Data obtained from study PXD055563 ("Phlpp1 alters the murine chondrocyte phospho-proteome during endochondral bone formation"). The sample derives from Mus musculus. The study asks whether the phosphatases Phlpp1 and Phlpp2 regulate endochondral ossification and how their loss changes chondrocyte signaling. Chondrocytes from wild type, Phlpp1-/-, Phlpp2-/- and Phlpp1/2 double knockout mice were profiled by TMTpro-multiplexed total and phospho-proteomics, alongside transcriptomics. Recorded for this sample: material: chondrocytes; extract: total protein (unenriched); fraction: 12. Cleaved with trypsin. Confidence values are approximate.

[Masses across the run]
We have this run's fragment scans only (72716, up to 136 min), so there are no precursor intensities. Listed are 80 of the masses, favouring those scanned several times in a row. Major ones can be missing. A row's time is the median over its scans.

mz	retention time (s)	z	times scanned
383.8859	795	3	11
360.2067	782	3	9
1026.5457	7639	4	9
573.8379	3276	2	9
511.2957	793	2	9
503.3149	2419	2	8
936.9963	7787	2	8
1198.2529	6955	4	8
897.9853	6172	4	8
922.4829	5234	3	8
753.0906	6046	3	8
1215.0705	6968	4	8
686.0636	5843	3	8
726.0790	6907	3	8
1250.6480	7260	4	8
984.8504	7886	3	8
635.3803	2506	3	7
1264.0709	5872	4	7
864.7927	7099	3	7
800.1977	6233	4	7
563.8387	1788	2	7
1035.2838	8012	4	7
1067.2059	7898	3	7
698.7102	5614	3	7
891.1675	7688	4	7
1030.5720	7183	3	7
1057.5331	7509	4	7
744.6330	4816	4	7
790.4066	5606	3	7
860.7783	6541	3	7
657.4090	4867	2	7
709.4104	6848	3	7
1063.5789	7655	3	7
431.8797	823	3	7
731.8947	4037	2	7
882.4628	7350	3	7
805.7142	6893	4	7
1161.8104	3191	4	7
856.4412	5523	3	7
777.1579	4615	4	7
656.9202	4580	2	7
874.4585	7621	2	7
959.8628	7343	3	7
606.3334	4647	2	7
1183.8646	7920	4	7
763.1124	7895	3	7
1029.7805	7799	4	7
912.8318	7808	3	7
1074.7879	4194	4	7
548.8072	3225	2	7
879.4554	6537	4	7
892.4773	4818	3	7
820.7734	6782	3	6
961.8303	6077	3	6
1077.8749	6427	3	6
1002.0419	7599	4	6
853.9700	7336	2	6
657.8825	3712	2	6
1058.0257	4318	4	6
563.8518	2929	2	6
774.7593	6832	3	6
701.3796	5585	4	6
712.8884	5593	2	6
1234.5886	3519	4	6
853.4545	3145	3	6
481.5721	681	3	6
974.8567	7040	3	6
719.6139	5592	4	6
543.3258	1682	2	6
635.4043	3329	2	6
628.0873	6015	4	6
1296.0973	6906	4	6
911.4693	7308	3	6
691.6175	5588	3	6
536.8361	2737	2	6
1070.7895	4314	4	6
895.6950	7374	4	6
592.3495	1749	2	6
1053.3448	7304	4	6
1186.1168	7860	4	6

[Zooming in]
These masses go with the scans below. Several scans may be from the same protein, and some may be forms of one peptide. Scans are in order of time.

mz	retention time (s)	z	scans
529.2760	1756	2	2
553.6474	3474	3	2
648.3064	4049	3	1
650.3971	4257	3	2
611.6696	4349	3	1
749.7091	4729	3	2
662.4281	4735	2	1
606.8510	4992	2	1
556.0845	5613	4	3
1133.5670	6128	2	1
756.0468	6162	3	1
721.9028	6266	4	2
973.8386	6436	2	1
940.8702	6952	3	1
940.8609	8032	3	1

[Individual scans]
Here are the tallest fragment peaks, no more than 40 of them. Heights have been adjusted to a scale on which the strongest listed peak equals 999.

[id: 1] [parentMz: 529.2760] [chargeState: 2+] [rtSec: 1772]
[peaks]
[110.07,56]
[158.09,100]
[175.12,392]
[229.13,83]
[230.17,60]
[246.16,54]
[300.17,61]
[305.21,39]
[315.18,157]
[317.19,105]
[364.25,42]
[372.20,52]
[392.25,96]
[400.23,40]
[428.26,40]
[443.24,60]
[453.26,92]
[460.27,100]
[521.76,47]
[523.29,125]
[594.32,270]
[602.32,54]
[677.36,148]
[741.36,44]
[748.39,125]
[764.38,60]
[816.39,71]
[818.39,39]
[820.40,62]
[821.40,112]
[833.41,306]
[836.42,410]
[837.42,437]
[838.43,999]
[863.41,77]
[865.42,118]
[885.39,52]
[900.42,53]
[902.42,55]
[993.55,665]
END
Suggested sequence: (tmtpro)-SMAM(ox)AAR, 0.99
Protein: Myosin-9 (Myh9, Q8VDD5)
Fragment annotation:
  158.09 y1-NH3
  175.12 y1
  229.13 y2-NH3
  246.16 y2
  300.17 y3-NH3
  305.21 tag ion
  317.19 y3
  364.25 a1
  392.25 b1
  400.23 y4-CH4SO
  523.29 b2
  594.32 b3
  677.36 b4-CH4SO
  741.36 b4
  748.39 b5-CH4SO
  865.42 b6-H2O

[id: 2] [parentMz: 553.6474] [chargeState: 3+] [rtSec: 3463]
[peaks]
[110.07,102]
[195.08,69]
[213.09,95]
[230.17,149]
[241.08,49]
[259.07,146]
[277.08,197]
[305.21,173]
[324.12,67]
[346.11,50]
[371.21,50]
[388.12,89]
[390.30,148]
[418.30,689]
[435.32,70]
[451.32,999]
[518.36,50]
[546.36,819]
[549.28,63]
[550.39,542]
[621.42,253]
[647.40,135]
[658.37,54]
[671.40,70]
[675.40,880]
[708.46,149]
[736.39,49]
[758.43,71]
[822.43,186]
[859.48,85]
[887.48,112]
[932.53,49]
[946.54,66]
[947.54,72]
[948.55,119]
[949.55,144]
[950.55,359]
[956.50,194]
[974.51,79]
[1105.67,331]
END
Suggested sequence: (tmtpro)-LQEM(ox)ESAVK(tmtpro), 0.99
Protein: Myosin-9 (Myh9, Q8VDD5)
Fragment annotation:
  259.07 internal EM(ox)-H2O
  277.08 internal EM(ox)
  305.21 tag ion
  390.30 a1
  418.30 b1
  451.32 y1
  518.36 a2
  546.36 b2
  550.39 y2
  621.42 y3
  647.40 a3
  658.37 b3-NH3
  675.40 b3
  708.46 y4
  758.43 b4-CH4SO
  822.43 b4
  887.48 b5-CH4SO
  974.51 b6-CH4SO

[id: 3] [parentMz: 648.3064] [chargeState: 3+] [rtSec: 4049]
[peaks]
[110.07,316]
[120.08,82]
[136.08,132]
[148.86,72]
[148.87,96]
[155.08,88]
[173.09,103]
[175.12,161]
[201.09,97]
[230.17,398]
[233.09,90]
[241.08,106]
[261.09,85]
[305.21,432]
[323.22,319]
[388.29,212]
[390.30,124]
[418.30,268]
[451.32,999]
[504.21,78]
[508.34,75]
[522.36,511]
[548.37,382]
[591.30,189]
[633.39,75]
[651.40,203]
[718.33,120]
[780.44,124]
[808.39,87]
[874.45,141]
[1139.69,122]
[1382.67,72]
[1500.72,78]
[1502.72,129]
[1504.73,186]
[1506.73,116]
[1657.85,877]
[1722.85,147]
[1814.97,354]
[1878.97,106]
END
Suggested sequence: MEDGVGC(cam)LETAEEAK(tmtpro), 0.90
Protein: Myosin-9 (Myh9, Q8VDD5)
Fragment annotation:
  233.09 a2
  261.09 b2
  305.21 tag ion
  451.32 y1
  504.21 internal C(cam)LET
  522.36 y2
  633.39 y3-H2O
  651.40 y3
  780.44 y4

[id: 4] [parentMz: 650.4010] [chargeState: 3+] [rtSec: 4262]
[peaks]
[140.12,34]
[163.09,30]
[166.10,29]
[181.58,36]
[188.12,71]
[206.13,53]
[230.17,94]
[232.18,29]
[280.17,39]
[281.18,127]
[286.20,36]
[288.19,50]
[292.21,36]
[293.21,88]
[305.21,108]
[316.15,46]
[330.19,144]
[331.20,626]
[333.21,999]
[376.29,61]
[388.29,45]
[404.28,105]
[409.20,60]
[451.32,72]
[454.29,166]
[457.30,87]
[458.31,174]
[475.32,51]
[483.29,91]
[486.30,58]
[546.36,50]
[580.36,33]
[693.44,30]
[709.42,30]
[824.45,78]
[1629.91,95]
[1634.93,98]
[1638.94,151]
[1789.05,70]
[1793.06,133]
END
Suggested sequence: (tmtpro)-VAAYDK(tmtpro)LEK(tmtpro), 0.90
Protein: Myosin-9 (Myh9, Q8VDD5)
Fragment annotation:
  305.21 tag ion
  376.29 a1
  404.28 b1
  451.32 y1
  457.30 b2-H2O
  475.32 b2
  546.36 b3
  580.36 y2
  693.44 y3
  709.42 b4
  824.45 b5

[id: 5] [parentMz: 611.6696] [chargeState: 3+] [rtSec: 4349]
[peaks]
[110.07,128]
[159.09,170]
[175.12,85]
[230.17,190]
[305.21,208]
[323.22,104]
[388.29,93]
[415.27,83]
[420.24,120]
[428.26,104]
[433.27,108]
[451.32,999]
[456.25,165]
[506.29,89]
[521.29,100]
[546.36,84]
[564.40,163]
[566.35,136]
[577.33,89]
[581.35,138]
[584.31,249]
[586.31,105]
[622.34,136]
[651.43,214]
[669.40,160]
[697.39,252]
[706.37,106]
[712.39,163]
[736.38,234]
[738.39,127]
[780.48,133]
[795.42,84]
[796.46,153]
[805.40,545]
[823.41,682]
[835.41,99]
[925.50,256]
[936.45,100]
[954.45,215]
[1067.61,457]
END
Suggested sequence: (tmtpro)-DTTNSMVESIK(tmtpro), 0.99
Protein: Oxysterol-binding protein-related protein 9 (Osbpl9, A2A8Z1)
Fragment annotation:
  305.21 tag ion
  420.24 b1
  451.32 y1
  521.29 b2
  564.40 y2
  622.34 b3
  651.43 y3
  736.38 b4
  780.48 y4
  795.42 a5
  805.40 b5-H2O
  823.41 b5
  954.45 b6
Probably mixed in: (tmtpro)-NSAEETWMVIHGR (3+, m/z 611.98): y1 175.12, b2 506.29, b3 577.33, y5 581.35, b4 706.37, y6 712.39, b5 835.41

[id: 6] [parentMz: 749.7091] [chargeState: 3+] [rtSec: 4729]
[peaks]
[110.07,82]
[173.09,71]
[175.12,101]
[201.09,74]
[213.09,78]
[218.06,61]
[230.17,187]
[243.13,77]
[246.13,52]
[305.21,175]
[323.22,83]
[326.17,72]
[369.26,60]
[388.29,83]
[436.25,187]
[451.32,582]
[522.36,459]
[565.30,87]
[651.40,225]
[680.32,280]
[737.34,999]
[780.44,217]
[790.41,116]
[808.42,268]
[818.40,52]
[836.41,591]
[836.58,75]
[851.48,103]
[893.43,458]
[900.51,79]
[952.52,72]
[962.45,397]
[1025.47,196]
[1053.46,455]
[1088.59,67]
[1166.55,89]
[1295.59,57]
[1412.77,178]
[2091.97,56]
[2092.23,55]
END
Relative to scan 3, the neutral mass is about 304.21 Da heavier. The peaks in common include scan 3's y1, y2, y3 and y4. Shifted by that mass: that scan's b2 to 565.30.
Suggested sequence: (tmtpro)-MEDGVGC(cam)LETAEEAK(tmtpro), 0.99
Protein: Myosin-9 (Myh9, Q8VDD5)
Fragment annotation:
  173.09 internal TA
  201.09 internal AE
  218.06 internal GC(cam)
  243.13 internal LE
  305.21 tag ion
  436.25 b1
  451.32 y1
  522.36 y2
  565.30 b2
  651.40 y3
  680.32 b3
  737.34 b4
  780.44 y4
  808.42 a5
  818.40 b5-H2O
  836.41 b5
  851.48 y5
  893.43 b6
  952.52 y6
  1025.47 a7
  1053.46 b7
  1166.55 b8
  1295.59 b9

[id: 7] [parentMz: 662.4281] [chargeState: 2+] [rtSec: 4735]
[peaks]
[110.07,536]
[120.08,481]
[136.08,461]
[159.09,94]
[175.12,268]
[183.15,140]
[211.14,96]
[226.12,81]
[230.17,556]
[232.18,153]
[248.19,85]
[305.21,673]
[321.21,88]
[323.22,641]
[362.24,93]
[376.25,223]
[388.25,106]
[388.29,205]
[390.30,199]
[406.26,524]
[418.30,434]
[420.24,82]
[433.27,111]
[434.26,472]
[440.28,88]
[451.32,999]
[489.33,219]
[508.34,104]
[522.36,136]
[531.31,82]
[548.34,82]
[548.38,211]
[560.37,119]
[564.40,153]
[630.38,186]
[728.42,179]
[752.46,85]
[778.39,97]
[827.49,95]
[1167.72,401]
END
Suggested sequence: (tmtpro)-IAALEAK(tmtpro), 0.45 or (tmtpro)-ALAEIAK(tmtpro), 0.30 or (tmtpro)-LAAELAK(tmtpro), 0.10
Protein: Myosin-9 (Myh9, Q8VDD5) (or a close relative), if the peptide is right
Fragment annotation for the first candidate:
  305.21 tag ion
  390.30 a1
  418.30 b1
  451.32 y1
  489.33 b2
  522.36 y2
  560.37 b3

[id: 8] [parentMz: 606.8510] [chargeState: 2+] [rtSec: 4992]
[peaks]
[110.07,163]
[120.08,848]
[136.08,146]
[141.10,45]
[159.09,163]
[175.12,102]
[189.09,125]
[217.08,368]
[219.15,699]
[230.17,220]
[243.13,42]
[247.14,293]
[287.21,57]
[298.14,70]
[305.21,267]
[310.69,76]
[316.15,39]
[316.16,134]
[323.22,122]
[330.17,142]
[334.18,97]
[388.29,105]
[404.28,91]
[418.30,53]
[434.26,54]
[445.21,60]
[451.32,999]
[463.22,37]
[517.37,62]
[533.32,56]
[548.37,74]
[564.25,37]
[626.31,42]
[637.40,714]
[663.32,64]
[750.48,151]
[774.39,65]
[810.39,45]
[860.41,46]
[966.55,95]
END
Suggested sequence: FVSELWK(tmtpro), 0.99
Protein: Myosin-9 (Myh9, Q8VDD5)
Fragment annotation:
  120.08 immonium F
  159.09 immonium W
  189.09 internal SE-CO
  217.08 internal SE
  219.15 a2
  243.13 internal EL
  247.14 b2
  298.14 internal VSE-H2O
  305.21 tag ion
  316.15 internal VSE
  316.16 b3-H2O
  330.17 internal SEL
  334.18 b3
  445.21 b4-H2O
  451.32 y1
  463.22 b4
  637.40 y2
  750.48 y3
  966.55 y5

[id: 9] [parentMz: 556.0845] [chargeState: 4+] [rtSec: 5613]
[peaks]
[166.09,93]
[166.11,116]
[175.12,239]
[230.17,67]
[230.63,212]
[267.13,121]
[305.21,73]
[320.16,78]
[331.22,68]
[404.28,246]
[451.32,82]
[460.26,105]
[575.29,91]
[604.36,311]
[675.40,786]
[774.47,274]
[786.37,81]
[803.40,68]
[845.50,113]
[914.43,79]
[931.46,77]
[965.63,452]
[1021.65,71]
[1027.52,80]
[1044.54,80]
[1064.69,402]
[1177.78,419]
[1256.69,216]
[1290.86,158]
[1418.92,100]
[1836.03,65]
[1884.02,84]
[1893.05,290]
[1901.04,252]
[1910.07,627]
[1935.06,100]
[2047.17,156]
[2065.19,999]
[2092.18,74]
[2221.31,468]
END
Suggested sequence: (tmtpro)-LK(tmtpro)DVLLQVEDERR, 0.99
Protein: Myosin-9 (Myh9, Q8VDD5)
Fragment annotation:
  166.11 y2++
  175.12 y1
  230.63 y3++
  305.21 tag ion
  331.22 y2
  460.26 y3
  575.29 y4
  786.37 y6-NH3
  803.40 y6
  914.43 y7-NH3
  931.46 y7
  965.63 b3
  1027.52 y8-NH3
  1044.54 y8
  1064.69 b4
  1177.78 b5
  1256.69 y10
  1290.86 b6
  1418.92 b7
  2221.31 prec

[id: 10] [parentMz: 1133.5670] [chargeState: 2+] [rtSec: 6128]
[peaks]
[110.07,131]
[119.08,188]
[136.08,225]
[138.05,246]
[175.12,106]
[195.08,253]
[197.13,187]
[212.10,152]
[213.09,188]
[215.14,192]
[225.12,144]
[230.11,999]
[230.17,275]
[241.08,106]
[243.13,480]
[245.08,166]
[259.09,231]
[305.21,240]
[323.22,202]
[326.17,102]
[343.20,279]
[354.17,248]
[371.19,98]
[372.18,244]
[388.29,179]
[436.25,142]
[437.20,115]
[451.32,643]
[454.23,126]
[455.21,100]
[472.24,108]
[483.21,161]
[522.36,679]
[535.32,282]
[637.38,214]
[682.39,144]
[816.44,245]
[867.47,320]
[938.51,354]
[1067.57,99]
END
Suggested sequence: TQLEELEDELQATEDAK(tmtpro), 0.99
Protein: Myosin-9 (Myh9, Q8VDD5) (or a close relative)
Fragment annotation:
  212.10 b2-H2O
  213.09 b2-NH3
  215.14 internal LE-CO
  225.12 internal LE-H2O
  230.11 b2
  241.08 internal EE-H2O
  243.13 internal LE
  245.08 internal ED
  259.09 internal EE
  305.21 tag ion
  326.17 b3-NH3
  343.20 b3
  354.17 internal LEE-H2O
  371.19 internal QLE
  372.18 internal LEE
  451.32 y1
  454.23 b4-H2O
  455.21 b4-NH3
  472.24 b4
  522.36 y2
  637.38 y3
  867.47 y5
  938.51 y6

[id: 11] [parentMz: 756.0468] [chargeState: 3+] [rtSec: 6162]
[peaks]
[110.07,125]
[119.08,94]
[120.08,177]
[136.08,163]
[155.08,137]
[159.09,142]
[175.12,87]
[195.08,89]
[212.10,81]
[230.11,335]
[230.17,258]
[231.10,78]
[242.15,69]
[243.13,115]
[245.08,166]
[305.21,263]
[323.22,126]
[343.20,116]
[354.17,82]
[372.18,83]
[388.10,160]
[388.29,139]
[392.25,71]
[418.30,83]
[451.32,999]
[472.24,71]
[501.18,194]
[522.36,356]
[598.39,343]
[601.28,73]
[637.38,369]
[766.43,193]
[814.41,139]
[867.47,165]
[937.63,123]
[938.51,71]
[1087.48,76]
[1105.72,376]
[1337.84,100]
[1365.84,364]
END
The same neutral mass as scan 10, at another charge. Recurring here: scan 10's b2, b3, b4, y1, y2, y3, y5 and y6.
Suggested sequence: TQLEELEDELQATEDAK(tmtpro), 0.99
Protein: Myosin-9 (Myh9, Q8VDD5) (or a close relative)
Fragment annotation:
  212.10 b2-H2O
  230.11 b2
  231.10 internal TE
  242.15 internal QL
  243.13 internal LE
  245.08 internal ED
  305.21 tag ion
  343.20 b3
  354.17 internal LEE-H2O
  372.18 internal LEE
  451.32 y1
  472.24 b4
  522.36 y2
  601.28 b5
  637.38 y3
  766.43 y4
  867.47 y5
  938.51 y6
  1087.48 b9

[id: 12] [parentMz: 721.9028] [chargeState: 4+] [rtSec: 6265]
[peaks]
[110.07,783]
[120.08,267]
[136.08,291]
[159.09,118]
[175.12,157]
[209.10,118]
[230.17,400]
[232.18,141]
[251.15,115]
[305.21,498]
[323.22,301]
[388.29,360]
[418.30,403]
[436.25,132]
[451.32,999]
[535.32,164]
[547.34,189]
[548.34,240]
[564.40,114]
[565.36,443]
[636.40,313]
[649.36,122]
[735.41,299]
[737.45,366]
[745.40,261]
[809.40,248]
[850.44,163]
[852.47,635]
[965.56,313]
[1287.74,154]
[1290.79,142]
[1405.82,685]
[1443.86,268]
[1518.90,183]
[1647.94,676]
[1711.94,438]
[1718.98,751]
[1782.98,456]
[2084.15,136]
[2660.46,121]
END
Suggested sequence: (tmtpro)-LEM(ox)DLK(tmtpro)DLEAHIDTANK(tmtpro), 0.99
Protein: Myosin-9 (Myh9, Q8VDD5)
Fragment annotation:
  110.07 immonium H
  209.10 internal AH
  251.15 internal HI
  305.21 tag ion
  418.30 b1
  451.32 y1
  547.34 b2
  548.34 y2-NH3
  565.36 y2
  636.40 y3
  735.41 b7++
  737.45 y4
  745.40 b4-CH4SO
  809.40 b4
  852.47 y5
  965.56 y6
  1290.79 b6-CH4SO
  1405.82 b7-CH4SO
  1518.90 b8-CH4SO
  1647.94 b9-CH4SO
  1711.94 b9
  1718.98 b10-CH4SO
  1782.98 b10
  2084.15 b13-CH4SO

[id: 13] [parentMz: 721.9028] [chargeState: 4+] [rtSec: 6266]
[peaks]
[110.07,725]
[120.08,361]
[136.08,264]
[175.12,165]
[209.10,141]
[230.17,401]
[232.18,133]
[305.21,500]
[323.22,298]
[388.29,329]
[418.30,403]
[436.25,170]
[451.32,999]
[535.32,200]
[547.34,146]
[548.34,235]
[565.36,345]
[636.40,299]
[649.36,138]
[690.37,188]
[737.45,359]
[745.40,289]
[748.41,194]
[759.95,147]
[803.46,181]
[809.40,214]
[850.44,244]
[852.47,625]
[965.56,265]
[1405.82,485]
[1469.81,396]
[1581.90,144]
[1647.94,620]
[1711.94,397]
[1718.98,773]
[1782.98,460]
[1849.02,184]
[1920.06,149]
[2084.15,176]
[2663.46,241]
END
Same precursor as scan 12 and at about the same time. Shared peaks include that scan's b9, b10, y1, y2, y3, y4, y5 and y6.
Suggested sequence: (tmtpro)-LEM(ox)DLK(tmtpro)DLEAHIDTANK(tmtpro), 0.99
Protein: Myosin-9 (Myh9, Q8VDD5)
Fragment annotation:
  110.07 immonium H
  209.10 internal AH
  305.21 tag ion
  418.30 b1
  451.32 y1
  547.34 b2
  548.34 y2-NH3
  565.36 y2
  636.40 y3
  737.45 y4
  745.40 b4-CH4SO
  809.40 b4
  852.47 y5
  965.56 y6
  1405.82 b7-CH4SO
  1469.81 b7
  1647.94 b9-CH4SO
  1711.94 b9
  1718.98 b10-CH4SO
  1782.98 b10
  2084.15 b13-CH4SO

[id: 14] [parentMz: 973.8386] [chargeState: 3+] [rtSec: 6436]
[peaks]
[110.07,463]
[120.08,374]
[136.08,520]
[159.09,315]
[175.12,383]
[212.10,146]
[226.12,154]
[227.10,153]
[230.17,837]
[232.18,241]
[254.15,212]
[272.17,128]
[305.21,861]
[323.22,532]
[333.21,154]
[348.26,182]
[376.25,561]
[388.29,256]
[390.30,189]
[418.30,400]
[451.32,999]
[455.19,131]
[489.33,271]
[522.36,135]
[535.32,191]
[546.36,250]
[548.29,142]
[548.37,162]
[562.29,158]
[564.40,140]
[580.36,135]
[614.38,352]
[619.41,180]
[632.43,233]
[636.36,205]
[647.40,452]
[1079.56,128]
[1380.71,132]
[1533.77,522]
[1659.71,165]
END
Suggested sequence: (tmtpro)-ALGTPNNEVWPEVESLQDYK(tmtpro) with a sodium ion in place of a proton (+21.982 Da); the site is not settled, 0.40
Protein: Cyclin-dependent kinase 1 (Cdk1, P11440), if the peptide is right
Fragment annotation:
  136.08 immonium Y
  159.09 immonium W
  305.21 tag ion
  348.26 a1
  376.25 b1
  451.32 y1
  455.19 internal PNNE
  489.33 b2
  546.36 b3
  614.38 y2
  619.41 a4
  647.40 b4
  1533.77 y10

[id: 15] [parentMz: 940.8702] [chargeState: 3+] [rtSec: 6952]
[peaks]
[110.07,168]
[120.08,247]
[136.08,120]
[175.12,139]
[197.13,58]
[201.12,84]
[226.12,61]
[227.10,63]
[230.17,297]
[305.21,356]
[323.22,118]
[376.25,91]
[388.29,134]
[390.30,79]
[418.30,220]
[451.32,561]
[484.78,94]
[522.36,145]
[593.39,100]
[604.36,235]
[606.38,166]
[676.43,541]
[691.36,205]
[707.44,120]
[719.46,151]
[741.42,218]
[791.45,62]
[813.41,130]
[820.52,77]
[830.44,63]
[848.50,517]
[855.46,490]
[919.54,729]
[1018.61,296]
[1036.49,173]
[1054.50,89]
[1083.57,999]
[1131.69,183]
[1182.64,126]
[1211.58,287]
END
Suggested sequence: (tmtpro)-ISTLEAVLISNNQVGSVDPQK(tmtpro), 0.99
Protein: Leucine-rich repeat-containing protein 40 (Lrrc40, Q9CRC8)
Fragment annotation:
  305.21 tag ion
  390.30 a1
  418.30 b1
  451.32 y1
  606.38 b3
  676.43 y3
  719.46 b4
  791.45 y4
  848.50 b5
  919.54 b6
  1018.61 b7
  1131.69 b8
Probably mixed in: (tmtpro)-LGEHNIDVLEGNEQFINAAK(tmtpro) (3+, m/z 940.51): y2 522.36, y3 593.39, b3 604.36, y4 707.44, b4 741.42, y5 820.52, b5 855.46, b7 1083.57, b8 1182.64

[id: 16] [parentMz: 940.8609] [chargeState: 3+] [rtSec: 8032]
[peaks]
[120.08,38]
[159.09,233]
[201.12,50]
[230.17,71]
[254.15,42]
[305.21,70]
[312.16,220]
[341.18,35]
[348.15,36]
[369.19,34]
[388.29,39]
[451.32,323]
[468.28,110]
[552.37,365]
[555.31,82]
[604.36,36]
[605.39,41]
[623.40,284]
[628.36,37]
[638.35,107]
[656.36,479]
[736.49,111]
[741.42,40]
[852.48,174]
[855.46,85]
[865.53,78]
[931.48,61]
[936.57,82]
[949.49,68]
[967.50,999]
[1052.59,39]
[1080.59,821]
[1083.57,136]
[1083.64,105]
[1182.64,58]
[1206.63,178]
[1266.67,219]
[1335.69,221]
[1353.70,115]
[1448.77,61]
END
Suggested sequence: (tmtpro)-YSTPVDIWSIGTIFAELATK(tmtpro), 0.99
Protein: Cyclin-dependent kinase 1 (Cdk1, P11440)
Fragment annotation:
  120.08 immonium F
  159.09 immonium W
  201.12 internal SI
  305.21 tag ion
  312.16 internal PVD
  348.15 internal FAE
  451.32 y1
  468.28 b1
  552.37 y2
  555.31 b2
  605.39 y3-H2O
  623.40 y3
  628.36 a3
  638.35 b3-H2O
  656.36 b3
  736.49 y4
  852.48 b5
  865.53 y5
  936.57 y6
  949.49 b6-H2O
  967.50 b6
  1052.59 a7
  1080.59 b7
  1083.64 y7
  1266.67 b8
  1335.69 b9-H2O
  1353.70 b9
  1448.77 b10-H2O
Probably mixed in: (tmtpro)-LGEHNIDVLEGNEQFINAAK(tmtpro) (3+, m/z 940.51): b3 604.36, b4 741.42, b5 855.46, b7 1083.57, b8 1182.64

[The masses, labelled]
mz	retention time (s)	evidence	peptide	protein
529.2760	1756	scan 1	(tmtpro)-SMAM(ox)AAR	Myh9
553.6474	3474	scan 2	(tmtpro)-LQEM(ox)ESAVK(tmtpro)	Myh9
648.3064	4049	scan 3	MEDGVGC(cam)LETAEEAK(tmtpro)	Myh9
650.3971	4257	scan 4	(tmtpro)-VAAYDK(tmtpro)LEK(tmtpro)	Myh9
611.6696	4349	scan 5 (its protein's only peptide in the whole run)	(tmtpro)-DTTNSMVESIK(tmtpro)	Osbpl9 (rests on one peptide)
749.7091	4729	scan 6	(tmtpro)-MEDGVGC(cam)LETAEEAK(tmtpro)	Myh9
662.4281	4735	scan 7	(tmtpro)-IAALEAK(tmtpro) (only a guess)	Myh9 (or a close relative), if the peptide is right
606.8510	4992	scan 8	FVSELWK(tmtpro)	Myh9
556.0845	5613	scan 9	(tmtpro)-LK(tmtpro)DVLLQVEDERR	Myh9
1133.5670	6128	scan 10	TQLEELEDELQATEDAK(tmtpro)	Myh9 (or a close relative)
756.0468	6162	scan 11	TQLEELEDELQATEDAK(tmtpro)	Myh9 (or a close relative)
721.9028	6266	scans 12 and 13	(tmtpro)-LEM(ox)DLK(tmtpro)DLEAHIDTANK(tmtpro)	Myh9
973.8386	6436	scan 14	(tmtpro)-ALGTPNNEVWPEVESLQDYK(tmtpro), carrying a sodium ion in place of a proton (+21.982 Da) at an undetermined site (only a guess)	Cdk1, if the peptide is right
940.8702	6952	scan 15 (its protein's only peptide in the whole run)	(tmtpro)-ISTLEAVLISNNQVGSVDPQK(tmtpro)	Lrrc40 (rests on one peptide)
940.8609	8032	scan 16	(tmtpro)-YSTPVDIWSIGTIFAELATK(tmtpro)	Cdk1

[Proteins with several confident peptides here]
- Scans 1, 2, 3, 4, 6, 8, 9, 10, 11, 12 and 13: 8 peptides of Myosin-9 (Myh9, Q8VDD5). These scans cover residues 607-613, 1373-1387, 1405-1413, 1539-1555, 1606-1612, 1615-1631, 1794-1802 and 1844-1856 of its 1960 residues. 1 of the peptides could also come from a close relative. Scan 7 may belong here too.